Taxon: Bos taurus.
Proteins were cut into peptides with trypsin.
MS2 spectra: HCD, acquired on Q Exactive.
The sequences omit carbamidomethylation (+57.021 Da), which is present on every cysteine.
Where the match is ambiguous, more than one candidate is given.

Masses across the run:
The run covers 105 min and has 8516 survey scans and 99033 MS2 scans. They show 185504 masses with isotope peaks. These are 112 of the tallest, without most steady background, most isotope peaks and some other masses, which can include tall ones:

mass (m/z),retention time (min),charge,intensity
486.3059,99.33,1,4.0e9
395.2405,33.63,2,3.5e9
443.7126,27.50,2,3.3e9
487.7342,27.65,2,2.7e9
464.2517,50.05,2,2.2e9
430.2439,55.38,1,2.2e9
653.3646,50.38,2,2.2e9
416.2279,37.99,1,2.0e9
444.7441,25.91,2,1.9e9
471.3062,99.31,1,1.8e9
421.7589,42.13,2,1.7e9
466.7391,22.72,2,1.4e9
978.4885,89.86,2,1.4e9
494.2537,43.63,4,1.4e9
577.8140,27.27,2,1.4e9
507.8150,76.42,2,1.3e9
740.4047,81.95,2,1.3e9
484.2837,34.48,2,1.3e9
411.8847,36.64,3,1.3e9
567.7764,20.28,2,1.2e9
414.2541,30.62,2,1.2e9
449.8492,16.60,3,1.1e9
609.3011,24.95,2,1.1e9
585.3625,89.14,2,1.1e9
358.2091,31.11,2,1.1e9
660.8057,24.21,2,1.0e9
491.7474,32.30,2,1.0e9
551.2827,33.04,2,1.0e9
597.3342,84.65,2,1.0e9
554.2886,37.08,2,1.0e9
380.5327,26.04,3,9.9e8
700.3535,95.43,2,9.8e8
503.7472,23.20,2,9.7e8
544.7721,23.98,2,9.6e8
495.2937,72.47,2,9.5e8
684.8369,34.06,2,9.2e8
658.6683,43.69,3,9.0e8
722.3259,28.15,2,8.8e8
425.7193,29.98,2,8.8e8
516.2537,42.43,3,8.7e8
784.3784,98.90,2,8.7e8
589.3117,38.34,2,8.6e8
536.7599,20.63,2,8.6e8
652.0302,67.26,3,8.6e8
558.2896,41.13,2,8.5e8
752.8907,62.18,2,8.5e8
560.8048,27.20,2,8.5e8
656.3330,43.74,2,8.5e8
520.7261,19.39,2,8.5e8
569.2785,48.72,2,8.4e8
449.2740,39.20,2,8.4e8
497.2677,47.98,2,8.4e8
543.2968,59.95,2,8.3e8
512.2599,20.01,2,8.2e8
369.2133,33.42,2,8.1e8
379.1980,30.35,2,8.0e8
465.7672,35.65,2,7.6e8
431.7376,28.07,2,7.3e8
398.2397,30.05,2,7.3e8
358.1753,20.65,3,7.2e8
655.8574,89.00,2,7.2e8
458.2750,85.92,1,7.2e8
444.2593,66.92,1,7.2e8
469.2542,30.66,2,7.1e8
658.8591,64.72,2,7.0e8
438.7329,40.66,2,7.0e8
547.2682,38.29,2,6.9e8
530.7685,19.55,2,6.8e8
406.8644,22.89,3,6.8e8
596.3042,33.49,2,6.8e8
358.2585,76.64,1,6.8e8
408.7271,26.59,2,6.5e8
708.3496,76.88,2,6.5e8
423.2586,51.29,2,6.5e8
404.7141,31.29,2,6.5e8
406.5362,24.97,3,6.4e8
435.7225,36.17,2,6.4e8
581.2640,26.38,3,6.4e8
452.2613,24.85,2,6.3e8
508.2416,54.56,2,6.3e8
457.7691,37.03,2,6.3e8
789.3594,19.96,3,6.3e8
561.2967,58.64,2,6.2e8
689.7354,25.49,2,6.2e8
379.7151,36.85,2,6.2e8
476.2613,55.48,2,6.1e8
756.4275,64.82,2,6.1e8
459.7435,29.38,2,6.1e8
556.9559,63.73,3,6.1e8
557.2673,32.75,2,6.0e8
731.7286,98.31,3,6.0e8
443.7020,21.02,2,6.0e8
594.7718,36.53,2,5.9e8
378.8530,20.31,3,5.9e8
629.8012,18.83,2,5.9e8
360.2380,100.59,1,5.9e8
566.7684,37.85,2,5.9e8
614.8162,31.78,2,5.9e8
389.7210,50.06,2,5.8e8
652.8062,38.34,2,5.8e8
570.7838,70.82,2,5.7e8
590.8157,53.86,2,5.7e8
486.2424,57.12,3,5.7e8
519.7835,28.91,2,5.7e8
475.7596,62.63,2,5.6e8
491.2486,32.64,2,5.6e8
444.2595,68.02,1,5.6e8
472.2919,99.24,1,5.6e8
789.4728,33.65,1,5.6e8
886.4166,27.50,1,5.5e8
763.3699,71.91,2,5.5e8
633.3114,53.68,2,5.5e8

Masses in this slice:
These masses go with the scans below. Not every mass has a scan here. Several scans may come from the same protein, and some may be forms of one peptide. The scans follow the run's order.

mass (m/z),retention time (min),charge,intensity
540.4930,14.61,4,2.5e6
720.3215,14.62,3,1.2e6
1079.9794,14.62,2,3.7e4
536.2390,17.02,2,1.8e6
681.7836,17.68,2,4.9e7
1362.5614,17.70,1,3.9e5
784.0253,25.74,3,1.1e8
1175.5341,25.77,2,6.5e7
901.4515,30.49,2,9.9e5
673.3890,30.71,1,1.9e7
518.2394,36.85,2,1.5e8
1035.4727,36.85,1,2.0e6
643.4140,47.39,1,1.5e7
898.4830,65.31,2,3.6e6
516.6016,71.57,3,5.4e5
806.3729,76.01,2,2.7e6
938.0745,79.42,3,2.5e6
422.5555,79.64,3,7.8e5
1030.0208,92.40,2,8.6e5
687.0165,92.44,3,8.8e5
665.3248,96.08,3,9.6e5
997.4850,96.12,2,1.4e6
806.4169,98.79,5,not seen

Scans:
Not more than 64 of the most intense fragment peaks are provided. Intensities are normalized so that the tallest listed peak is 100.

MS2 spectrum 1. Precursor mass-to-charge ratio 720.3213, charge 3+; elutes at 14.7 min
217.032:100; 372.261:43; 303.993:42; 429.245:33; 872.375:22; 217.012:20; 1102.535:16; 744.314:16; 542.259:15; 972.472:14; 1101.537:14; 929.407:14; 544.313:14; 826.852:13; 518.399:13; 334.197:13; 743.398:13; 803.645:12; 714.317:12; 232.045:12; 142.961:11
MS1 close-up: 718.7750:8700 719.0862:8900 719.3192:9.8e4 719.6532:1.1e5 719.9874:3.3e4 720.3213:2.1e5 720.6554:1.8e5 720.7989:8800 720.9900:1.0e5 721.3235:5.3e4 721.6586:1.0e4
Likeliest peptide: AREEEEQGEEGGDGAAGDPKK
Reliability: fairly confident
Peak assignments:
- 372.261: y3
- 542.259: y12-H2O++
- 544.313: y5
- 714.317: prec-H2O+++
- 743.398: y8
- 744.314: b6
- 872.375: b7
- 929.407: b8
- 972.472: y11
- 1101.537: y12
- 1102.535: y12 isotope

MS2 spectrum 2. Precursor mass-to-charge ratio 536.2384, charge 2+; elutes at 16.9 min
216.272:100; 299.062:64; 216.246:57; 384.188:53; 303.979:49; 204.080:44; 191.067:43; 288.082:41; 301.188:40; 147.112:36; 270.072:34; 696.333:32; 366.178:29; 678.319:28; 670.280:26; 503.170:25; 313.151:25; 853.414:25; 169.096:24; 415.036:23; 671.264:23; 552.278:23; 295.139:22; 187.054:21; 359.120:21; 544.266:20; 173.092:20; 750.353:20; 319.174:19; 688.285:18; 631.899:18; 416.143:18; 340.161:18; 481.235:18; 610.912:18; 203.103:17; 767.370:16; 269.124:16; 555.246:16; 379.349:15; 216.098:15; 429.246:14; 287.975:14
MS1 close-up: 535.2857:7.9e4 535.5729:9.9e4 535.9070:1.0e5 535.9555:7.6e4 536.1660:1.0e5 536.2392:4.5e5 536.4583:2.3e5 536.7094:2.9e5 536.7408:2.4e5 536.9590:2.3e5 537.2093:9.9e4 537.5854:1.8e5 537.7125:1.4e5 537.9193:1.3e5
Likeliest peptide: APNTPASGANGD
Reliability: confident
Peak assignments:
- 169.096: b2
- 191.067: y2
- 216.098: int. ASG
- 288.082: y3-NH3
- 295.139: int. PNT-H2O
- 313.151: int. PNT
- 359.120: y4-NH3
- 366.178: b4-H2O
- 384.188: b4
- 416.143: y5-NH3
- 503.170: y6-NH3
- 552.278: b6
- 670.280: y8-H2O
- 671.264: y8-NH3
- 678.319: b8-H2O
- 688.285: y8
- 696.333: b8
- 767.370: b9

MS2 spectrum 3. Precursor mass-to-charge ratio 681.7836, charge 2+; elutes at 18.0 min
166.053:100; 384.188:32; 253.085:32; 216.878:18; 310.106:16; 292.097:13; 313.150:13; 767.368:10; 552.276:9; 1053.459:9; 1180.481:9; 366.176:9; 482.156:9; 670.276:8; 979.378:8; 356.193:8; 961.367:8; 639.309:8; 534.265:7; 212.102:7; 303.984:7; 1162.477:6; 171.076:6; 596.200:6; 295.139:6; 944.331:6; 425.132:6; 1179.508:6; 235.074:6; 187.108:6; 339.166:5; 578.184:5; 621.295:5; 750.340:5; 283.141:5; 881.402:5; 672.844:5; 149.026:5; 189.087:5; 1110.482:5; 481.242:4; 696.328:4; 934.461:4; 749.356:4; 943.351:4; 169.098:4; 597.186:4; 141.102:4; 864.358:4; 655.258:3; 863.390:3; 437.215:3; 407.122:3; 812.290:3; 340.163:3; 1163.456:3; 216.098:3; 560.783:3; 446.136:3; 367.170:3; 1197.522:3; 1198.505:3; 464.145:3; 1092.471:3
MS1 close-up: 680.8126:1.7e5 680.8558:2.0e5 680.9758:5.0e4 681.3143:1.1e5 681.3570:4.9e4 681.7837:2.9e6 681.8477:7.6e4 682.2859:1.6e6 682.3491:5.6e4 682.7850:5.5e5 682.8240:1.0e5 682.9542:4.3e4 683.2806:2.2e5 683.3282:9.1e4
Relative to scan 2, the neutral mass is about 291.09 Da heavier. Recurring here: scan 2's b2, b4, b6, b8 and b9. Shifted by that mass: that scan's y2 to 482.156 (y5 here), y8 to 979.378 (y11 here).
Likeliest peptide: APNTPASGANGDGSM[Oxidation]
Reliability: confident
Peak assignments:
- 141.102: a2
- 166.053: y1
- 169.098: b2
- 189.087: y2-CH4SO
- 212.102: int. PN
- 216.098: int. NT
- 235.074: y2-H2O
- 253.085: y2
- 283.141: b3
- 292.097: y3-H2O
- 295.139: int. PNT-H2O
- 310.106: y3
- 313.150: int. PNT
- 356.193: a4
- 366.176: b4-H2O
- 384.188: b4
- 407.122: y4-H2O
- 425.132: y4
- 464.145: y5-H2O
- 481.242: b5
- 482.156: y5
- 534.265: b6-H2O
- 552.276: b6
- 578.184: y6-H2O
- 596.200: y6
- 621.295: b7-H2O
- 639.309: b7
- 696.328: b8
- 749.356: b9-H2O
- 750.340: b9-NH3
- 767.368: b9
- 863.390: b10-H2O
- 881.402: b10
- 961.367: y11-H2O
- 979.378: y11
- 1053.459: b12
- 1092.471: b13-H2O
- 1110.482: b13
- 1179.508: b14-H2O
- 1180.481: b14-NH3
- 1197.522: b14

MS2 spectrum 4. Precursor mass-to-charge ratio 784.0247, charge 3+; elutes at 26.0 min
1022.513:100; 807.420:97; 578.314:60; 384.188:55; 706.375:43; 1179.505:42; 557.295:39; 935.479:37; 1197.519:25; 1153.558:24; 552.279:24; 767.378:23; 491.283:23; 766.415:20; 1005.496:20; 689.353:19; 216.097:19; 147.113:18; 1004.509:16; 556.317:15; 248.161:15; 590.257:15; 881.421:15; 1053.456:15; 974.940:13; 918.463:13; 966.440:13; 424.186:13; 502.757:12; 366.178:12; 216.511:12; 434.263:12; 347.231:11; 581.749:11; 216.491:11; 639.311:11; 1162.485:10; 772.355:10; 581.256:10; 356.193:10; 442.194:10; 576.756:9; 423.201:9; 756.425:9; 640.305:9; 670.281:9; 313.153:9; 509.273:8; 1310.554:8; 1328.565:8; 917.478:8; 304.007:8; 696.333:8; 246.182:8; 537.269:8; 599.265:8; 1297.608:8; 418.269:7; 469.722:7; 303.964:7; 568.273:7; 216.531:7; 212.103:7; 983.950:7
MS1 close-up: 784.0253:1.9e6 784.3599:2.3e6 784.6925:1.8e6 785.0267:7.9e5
Relative to scan 2, the neutral mass is about 1278.59 Da heavier. Shared peaks include that scan's b4, b6, b8 and b9.
Likeliest peptide: APNTPASGANGDGSMSQTQSGSTVK
Reliability: confident
Peak assignments:
- 147.113: y1
- 212.103: int. PN
- 216.097: int. NT
- 246.182: y2
- 313.153: int. PNT
- 347.231: y3
- 356.193: a4
- 366.178: b4-H2O
- 384.188: b4
- 434.263: y4
- 491.283: y5
- 502.757: y10-H2O++
- 552.279: b6
- 568.273: y11-H2O++
- 578.314: y6
- 639.311: b7
- 640.305: y13-H2O++
- 689.353: y7-NH3
- 696.333: b8
- 706.375: y7
- 767.378: b9
- 807.420: y8
- 881.421: b10
- 917.478: y9-H2O
- 918.463: y9-NH3
- 935.479: y9
- 974.940: y21-H2O++
- 983.950: y21++
- 1004.509: y10-H2O
- 1005.496: y10-NH3
- 1022.513: y10
- 1053.456: b12
- 1153.558: y11
- 1179.505: b14-H2O
- 1197.519: b14
- 1297.608: y13
- 1310.554: b15-H2O
- 1328.565: b15

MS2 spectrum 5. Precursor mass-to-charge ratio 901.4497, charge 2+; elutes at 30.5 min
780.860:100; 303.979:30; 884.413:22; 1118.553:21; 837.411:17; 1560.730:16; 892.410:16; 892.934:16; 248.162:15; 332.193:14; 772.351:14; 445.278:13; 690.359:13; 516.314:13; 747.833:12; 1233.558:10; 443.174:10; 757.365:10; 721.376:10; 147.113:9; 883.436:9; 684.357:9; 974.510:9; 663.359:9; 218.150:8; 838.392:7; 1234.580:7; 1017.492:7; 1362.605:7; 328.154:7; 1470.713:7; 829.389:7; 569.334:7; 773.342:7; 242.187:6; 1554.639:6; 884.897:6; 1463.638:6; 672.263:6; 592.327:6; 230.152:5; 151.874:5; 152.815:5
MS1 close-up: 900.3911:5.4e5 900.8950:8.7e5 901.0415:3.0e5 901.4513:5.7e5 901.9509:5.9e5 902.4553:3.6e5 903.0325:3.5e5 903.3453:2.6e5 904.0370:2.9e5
Likeliest peptide: KLPTEN[Deamidated]GSNNTEALNAK
Reliability: confident
Peak assignments:
- 147.113: y1
- 218.150: y2
- 242.187: b2
- 332.193: y3
- 443.174: int. PTEN[Deamidated]
- 445.278: y4
- 516.314: y5
- 569.334: b5
- 684.357: b6
- 772.351: y15-NH3++
- 780.860: y15++
- 837.411: y16++
- 892.934: prec-NH3++
- 1118.553: y11
- 1233.558: y12
- 1362.605: y13
- 1463.638: y14
- 1470.713: b14
- 1560.730: y15

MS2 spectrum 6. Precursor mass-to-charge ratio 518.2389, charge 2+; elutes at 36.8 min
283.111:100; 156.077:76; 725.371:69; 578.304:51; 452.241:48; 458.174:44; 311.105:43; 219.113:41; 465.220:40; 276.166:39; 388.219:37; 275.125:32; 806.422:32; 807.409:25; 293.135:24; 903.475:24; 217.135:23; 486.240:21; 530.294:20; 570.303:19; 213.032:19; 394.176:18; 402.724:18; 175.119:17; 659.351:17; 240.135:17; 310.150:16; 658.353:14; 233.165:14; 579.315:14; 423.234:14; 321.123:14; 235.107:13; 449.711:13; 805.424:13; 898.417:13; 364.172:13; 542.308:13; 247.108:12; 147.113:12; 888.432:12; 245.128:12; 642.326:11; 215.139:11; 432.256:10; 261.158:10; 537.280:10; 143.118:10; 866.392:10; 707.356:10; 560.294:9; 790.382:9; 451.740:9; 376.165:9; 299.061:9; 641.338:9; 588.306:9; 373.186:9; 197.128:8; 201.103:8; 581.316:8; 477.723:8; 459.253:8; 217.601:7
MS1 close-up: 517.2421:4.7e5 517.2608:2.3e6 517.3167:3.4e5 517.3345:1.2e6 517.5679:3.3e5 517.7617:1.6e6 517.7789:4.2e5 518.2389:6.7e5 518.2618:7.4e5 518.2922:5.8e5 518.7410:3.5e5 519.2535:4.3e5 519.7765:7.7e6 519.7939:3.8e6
Likeliest peptide: M[Oxidation]YFLTAHH
Reliability: confident
Peak assignments:
- 156.077: y1
- 247.108: b2-CH4SO
- 275.125: y2-H2O
- 283.111: a2
- 293.135: y2
- 310.150: int. TAH
- 311.105: b2
- 364.172: y3
- 394.176: b3-CH4SO
- 423.234: int. LTAH
- 458.174: b3
- 465.220: y4
- 486.240: prec-CH4SO++
- 560.294: y5-H2O
- 578.304: y5
- 707.356: y6-H2O
- 725.371: y6
- 888.432: y7

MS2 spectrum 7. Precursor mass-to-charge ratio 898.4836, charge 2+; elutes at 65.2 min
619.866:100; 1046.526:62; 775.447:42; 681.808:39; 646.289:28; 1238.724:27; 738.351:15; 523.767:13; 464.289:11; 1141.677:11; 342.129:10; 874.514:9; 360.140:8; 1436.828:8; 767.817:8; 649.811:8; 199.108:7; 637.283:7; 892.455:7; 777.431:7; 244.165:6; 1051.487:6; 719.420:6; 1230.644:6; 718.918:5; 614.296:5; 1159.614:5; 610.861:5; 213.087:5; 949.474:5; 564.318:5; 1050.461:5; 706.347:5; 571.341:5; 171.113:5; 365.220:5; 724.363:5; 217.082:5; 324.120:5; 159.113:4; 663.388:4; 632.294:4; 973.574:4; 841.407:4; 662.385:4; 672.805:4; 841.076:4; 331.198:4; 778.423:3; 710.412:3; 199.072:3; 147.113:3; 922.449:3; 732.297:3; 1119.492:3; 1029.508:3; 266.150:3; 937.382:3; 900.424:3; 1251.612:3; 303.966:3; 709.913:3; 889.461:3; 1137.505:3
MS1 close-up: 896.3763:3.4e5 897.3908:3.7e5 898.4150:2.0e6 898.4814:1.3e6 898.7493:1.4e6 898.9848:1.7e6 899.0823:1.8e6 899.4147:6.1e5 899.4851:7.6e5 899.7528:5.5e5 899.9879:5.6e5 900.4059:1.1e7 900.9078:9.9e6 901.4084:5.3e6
Likeliest peptide: [Acetyl]-TSEPTPPAVVPPLHSPK
Reliability: confident
Peak assignments:
- 147.113: y1
- 171.113: int. AV
- 199.072: int. SE-H2O
- 199.108: int. PT
- 213.087: b2-H2O
- 217.082: int. SE
- 244.165: y2
- 266.150: int. PPA
- 331.198: y3
- 342.129: b3-H2O
- 360.140: b3
- 365.220: int. PPAV
- 464.289: int. PPAVV
- 564.318: y5-NH3
- 571.341: y11++
- 610.861: y12-H2O++
- 619.866: y12++
- 637.283: b6-H2O
- 709.913: y14-H2O++
- 710.412: y14-NH3++
- 718.918: y14++
- 719.420: y14++ isotope
- 775.447: y7
- 874.514: y8
- 922.449: b9
- 973.574: y9
- 1141.677: y11
- 1238.724: y12
- 1436.828: y14

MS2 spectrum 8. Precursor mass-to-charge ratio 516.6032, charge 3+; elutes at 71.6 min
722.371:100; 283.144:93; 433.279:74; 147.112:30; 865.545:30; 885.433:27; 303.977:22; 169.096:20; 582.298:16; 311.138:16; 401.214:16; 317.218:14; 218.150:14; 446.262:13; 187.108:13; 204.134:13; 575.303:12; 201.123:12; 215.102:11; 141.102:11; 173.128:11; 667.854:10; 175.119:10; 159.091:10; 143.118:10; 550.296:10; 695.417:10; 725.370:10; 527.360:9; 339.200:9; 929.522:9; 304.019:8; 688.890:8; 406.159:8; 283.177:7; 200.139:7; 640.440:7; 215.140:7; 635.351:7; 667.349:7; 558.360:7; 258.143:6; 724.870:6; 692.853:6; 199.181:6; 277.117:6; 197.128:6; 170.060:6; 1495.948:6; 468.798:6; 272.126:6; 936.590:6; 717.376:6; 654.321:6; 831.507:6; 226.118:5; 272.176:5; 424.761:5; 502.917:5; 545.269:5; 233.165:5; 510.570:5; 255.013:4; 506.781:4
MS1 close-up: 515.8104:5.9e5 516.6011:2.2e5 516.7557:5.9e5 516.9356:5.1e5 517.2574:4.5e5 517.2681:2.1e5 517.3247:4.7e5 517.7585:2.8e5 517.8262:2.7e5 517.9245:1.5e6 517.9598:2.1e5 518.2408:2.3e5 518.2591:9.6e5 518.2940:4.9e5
Likeliest peptide: VDGISM[Oxidation]SFHNLLAK
Reliability: confident
Peak assignments:
- 147.112: y1
- 187.108: a2
- 200.139: y2-H2O
- 201.123: y2-NH3
- 215.102: b2
- 218.150: y2
- 272.126: b3
- 550.296: y10-CH4SO++
- 558.360: y5
- 582.298: y10++
- 635.351: y12-CH4SO++
- 667.349: y12++
- 667.854: y12++ isotope
- 695.417: y6
- 929.522: y8
Probable second peptide in the scan: FYFEELGK (2+), giving y2 204.134, b2 311.138, y3 317.218, y4 446.262, y5 575.303, y6 722.371, y7 885.433

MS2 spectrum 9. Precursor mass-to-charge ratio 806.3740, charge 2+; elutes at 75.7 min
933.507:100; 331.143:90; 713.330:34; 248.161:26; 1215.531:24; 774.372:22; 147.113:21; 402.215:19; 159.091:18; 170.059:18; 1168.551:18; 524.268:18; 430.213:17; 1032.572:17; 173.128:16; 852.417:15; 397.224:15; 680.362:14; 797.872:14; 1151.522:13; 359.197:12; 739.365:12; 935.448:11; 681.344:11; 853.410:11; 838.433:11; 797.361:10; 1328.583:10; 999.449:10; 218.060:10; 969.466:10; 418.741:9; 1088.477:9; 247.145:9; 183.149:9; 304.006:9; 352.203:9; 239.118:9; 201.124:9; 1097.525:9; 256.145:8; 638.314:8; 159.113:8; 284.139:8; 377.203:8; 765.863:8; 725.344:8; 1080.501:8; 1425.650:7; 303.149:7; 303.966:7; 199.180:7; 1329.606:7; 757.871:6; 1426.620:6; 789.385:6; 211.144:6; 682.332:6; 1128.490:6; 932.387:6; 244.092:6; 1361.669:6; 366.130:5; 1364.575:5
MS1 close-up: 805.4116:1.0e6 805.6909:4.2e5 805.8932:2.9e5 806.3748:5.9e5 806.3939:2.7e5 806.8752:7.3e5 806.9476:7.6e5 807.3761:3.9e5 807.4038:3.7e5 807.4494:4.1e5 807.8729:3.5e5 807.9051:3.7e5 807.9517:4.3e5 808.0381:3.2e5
Likeliest peptide: WPLSEM[Oxidation]GDGVFETK
Reliability: confident
Peak assignments:
- 147.113: y1
- 159.091: W immonium
- 248.161: y2
- 256.145: a2
- 284.139: b2
- 359.197: y3-H2O
- 377.203: y3
- 397.224: b3
- 524.268: y4
- 680.362: y6
- 713.330: y13++
- 774.372: prec-CH4SO++
- 797.361: prec-H2O++
- 797.872: prec-NH3++
- 852.417: y8
- 932.387: b8
- 935.448: y9-CH4SO
- 999.449: y9
- 1088.477: b10
- 1128.490: y10
- 1151.522: y11-CH4SO
- 1215.531: y11
- 1328.583: y12
- 1364.575: b12
- 1425.650: y13

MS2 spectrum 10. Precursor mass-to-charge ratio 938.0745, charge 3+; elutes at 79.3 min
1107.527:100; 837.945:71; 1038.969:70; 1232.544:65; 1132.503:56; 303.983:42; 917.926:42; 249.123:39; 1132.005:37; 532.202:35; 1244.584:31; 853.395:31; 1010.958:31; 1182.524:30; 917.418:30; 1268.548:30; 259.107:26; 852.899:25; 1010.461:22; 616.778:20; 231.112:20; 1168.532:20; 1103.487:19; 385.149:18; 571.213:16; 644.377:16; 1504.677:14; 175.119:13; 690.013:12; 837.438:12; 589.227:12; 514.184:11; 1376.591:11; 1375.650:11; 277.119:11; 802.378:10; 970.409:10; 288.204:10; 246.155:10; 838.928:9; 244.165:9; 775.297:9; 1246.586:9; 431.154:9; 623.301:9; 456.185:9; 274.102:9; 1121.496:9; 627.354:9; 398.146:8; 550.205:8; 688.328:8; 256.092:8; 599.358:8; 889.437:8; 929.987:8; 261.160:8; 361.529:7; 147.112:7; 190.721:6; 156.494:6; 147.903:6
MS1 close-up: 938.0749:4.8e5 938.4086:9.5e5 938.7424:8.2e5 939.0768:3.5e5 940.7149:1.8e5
Likeliest peptide: EFGDTGEGWETVEMHPAYTEEELR
Reliability: confident
Peak assignments:
- 175.119: y1
- 249.123: a2
- 256.092: int. GDT-H2O
- 259.107: b2-H2O
- 274.102: int. GDT
- 277.119: b2
- 288.204: y2
- 398.146: int. EMH
- 431.154: b4-H2O
- 532.202: b5-H2O
- 550.205: b5
- 589.227: b6-H2O
- 688.328: y11++
- 775.297: b8-H2O
- 802.378: y13++
- 852.899: y14++
- 853.395: y14++ isotope
- 917.418: y15++
- 917.926: y15++ isotope
- 1010.461: y8
- 1038.969: y17++
- 1103.487: y18++
- 1107.527: y9
- 1132.005: y19++
- 1132.503: y19++ isotope
- 1182.524: y20++
- 1244.584: y10
- 1268.548: y22++
- 1375.650: y11
- 1504.677: y12

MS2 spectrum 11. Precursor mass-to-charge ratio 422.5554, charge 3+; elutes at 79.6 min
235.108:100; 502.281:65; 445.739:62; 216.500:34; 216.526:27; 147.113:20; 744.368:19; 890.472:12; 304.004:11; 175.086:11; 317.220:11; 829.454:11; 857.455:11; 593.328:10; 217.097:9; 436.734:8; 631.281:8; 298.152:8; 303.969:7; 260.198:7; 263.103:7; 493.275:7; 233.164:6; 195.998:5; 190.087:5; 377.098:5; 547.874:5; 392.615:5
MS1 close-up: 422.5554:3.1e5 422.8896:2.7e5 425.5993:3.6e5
Likeliest peptide: unidentified

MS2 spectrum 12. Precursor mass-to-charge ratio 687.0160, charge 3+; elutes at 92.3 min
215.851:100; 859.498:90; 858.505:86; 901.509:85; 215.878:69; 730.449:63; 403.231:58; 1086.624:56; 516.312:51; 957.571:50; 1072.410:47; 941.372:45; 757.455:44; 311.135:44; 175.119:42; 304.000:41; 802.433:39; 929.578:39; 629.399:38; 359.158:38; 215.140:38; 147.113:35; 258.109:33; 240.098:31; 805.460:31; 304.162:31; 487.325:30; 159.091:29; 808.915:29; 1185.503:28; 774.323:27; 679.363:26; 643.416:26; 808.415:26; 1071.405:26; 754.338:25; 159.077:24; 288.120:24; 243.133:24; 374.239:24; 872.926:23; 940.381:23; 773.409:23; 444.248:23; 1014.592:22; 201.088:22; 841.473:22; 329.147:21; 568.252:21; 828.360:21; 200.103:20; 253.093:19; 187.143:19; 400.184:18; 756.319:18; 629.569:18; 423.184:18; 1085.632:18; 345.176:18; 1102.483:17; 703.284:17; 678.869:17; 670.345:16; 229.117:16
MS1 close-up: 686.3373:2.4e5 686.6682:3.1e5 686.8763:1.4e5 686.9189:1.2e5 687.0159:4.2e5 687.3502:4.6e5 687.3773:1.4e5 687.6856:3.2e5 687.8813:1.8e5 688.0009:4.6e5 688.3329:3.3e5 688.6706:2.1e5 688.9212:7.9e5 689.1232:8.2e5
Likeliest peptide: EQAADTSAAQEVTQLLVER
Reliability: confident
Peak assignments:
- 175.119: y1
- 240.098: b2-H2O
- 258.109: b2
- 288.120: int. ADT
- 304.162: y2
- 311.135: b3-H2O
- 329.147: b3
- 359.158: int. AADT
- 400.184: b4
- 403.231: y3
- 516.312: y4
- 629.399: y5
- 678.869: y12++
- 703.284: b7
- 756.319: b8-H2O
- 757.455: y6
- 774.323: b8
- 841.473: y7-NH3
- 858.505: y7
- 957.571: y8
- 1086.624: y9
- 1102.483: b11

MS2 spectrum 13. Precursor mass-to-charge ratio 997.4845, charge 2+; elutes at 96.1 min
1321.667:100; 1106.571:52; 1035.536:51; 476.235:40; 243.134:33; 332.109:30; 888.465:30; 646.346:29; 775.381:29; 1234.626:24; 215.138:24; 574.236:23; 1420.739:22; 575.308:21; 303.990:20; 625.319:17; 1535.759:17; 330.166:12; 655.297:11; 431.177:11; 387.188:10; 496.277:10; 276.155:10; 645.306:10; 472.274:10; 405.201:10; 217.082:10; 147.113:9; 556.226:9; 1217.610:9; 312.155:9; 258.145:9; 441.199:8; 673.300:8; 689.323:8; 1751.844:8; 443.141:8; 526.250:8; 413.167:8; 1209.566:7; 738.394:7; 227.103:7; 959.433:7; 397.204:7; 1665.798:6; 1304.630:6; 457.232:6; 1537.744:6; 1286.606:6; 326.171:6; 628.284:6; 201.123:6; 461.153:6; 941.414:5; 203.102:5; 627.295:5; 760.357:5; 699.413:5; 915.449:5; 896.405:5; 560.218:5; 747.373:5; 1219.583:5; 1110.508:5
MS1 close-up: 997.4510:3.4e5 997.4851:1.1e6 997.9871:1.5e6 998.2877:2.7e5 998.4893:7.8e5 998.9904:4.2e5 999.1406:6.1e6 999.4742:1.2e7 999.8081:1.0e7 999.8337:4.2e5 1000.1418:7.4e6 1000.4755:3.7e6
Likeliest peptide: LESEDVSQAFLEAVAEEK
Reliability: confident
Peak assignments:
- 147.113: y1
- 215.138: a2
- 217.082: int. ES
- 243.134: b2
- 258.145: y2-H2O
- 276.155: y2
- 312.155: b3-H2O
- 330.166: b3
- 332.109: int. SED
- 387.188: y3-H2O
- 405.201: y3
- 431.177: int. SEDV
- 441.199: b4-H2O
- 461.153: int. ESED
- 476.235: y4
- 556.226: b5-H2O
- 574.236: b5
- 575.308: y5
- 645.306: a6
- 646.346: y6
- 655.297: b6-H2O
- 673.300: b6
- 775.381: y7
- 888.465: y8
- 941.414: b9-H2O
- 959.433: b9
- 1035.536: y9
- 1106.571: y10
- 1217.610: y11-NH3
- 1219.583: b11
- 1234.626: y11
- 1304.630: y12-NH3
- 1321.667: y12
- 1420.739: y13
- 1535.759: y14
- 1751.844: y16

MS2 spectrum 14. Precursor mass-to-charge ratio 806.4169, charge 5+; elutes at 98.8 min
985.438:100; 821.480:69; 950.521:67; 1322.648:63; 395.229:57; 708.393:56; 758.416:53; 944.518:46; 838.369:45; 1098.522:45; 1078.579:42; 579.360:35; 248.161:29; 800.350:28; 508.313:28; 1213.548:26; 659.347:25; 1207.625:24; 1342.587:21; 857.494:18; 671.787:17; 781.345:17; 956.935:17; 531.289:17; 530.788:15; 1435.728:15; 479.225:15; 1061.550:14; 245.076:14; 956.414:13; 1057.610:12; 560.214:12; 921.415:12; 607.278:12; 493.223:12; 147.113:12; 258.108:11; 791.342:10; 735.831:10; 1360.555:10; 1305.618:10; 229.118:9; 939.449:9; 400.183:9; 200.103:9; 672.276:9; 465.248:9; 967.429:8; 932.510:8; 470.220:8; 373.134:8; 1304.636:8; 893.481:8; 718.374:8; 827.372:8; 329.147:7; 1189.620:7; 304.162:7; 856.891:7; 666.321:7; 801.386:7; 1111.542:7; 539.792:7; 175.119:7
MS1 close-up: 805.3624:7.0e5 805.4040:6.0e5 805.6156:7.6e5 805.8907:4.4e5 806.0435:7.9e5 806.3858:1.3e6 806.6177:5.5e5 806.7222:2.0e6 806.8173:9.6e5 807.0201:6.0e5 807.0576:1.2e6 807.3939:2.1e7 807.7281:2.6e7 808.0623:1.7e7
Likeliest peptide: DLTHSVLSPPRNLVVSSSDINSDGVLDEQELEALFTK isolated at M+3
Reliability: fairly confident
Peak assignments:
- 147.113: y1
- 229.118: b2
- 245.076: int. DE
- 248.161: y2
- 258.108: int. EQ
- 373.134: int. DEQ
- 395.229: y3
- 508.313: y4
- 530.788: y9-H2O++
- 531.289: y9-H2O++ isotope
- 539.792: y9++
- 659.347: b12++
- 708.393: y6
- 718.374: y12++
- 821.480: y7
- 893.481: b17-NH3++
- 932.510: y8-H2O
- 950.521: y8
- 1061.550: y9-NH3
- 1078.579: y9
- 1189.620: y10-H2O
- 1207.625: y10
- 1304.636: y11-H2O
- 1305.618: y11-NH3
- 1322.648: y11
- 1435.728: y12

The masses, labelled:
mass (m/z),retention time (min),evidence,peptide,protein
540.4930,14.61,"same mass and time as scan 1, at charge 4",AREEEEQGEEGGDGAAGDPKK,PDAP1
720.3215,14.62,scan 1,AREEEEQGEEGGDGAAGDPKK,PDAP1
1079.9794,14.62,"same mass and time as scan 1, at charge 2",AREEEEQGEEGGDGAAGDPKK,PDAP1
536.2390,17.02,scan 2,APNTPASGANGD,"Protease 1 (P15636) of Achromobacter lyticus, a contaminant"
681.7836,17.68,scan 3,APNTPASGANGDGSM[Oxidation],"Protease 1 (P15636) of Achromobacter lyticus, a contaminant"
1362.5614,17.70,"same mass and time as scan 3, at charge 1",APNTPASGANGDGSM[Oxidation],"Protease 1 (P15636) of Achromobacter lyticus, a contaminant"
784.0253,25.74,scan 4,APNTPASGANGDGSMSQTQSGSTVK,"Protease 1 (P15636) of Achromobacter lyticus, a contaminant"
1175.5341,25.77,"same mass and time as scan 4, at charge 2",APNTPASGANGDGSMSQTQSGSTVK,"Protease 1 (P15636) of Achromobacter lyticus, a contaminant"
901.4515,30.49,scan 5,KLPTEN[Deamidated]GSNNTEALNAK,MYLK
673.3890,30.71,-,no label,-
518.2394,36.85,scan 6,M[Oxidation]YFLTAHH,"Protease 1 (P15636) of Achromobacter lyticus, a contaminant"
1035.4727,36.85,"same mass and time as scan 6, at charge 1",M[Oxidation]YFLTAHH,"Protease 1 (P15636) of Achromobacter lyticus, a contaminant"
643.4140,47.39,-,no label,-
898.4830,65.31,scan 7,[Acetyl]-TSEPTPPAVVPPLHSPK,CSDC2
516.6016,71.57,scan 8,VDGISM[Oxidation]SFHNLLAK,AP3D1
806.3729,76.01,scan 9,WPLSEM[Oxidation]GDGVFETK,GLOD4
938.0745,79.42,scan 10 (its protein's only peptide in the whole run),EFGDTGEGWETVEMHPAYTEEELR,NUCB1 (rests on one peptide)
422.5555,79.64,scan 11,no label,-
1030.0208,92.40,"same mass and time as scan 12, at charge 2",EQAADTSAAQEVTQLLVER,AP3D1
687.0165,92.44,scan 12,EQAADTSAAQEVTQLLVER,AP3D1
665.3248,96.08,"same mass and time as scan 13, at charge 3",LESEDVSQAFLEAVAEEK,MYLK
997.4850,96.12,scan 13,LESEDVSQAFLEAVAEEK,MYLK
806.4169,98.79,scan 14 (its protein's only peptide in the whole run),DLTHSVLSPPRNLVVSSSDINSDGVLDEQELEALFTK isolated at M+3,NUCB1 (rests on one peptide)

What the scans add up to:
- Scans 2, 3, 4 and 6: 4 peptides of Protease 1 (P15636, Achromobacter lyticus), a common contaminant. These scans cover residues 255-262 and 287-311 of its 653 residues.
- Scans 5 and 13: 2 peptides of Myosin light chain kinase, smooth muscle (MYLK, Q28824). These scans cover residues 68-84 and 1047-1064 of its 1176 residues.
- Scans 8 and 12: 2 peptides of AP-3 complex subunit delta-1 (AP3D1, Q865S1). These scans cover residues 538-556 and 1128-1141 of its 1207 residues.
- Scans 10 and 14: 2 peptides of Nucleobindin 1 (NUCB1, A0ABI0NLU2). These scans cover residues 240-276 and 330-353 of its 461 residues.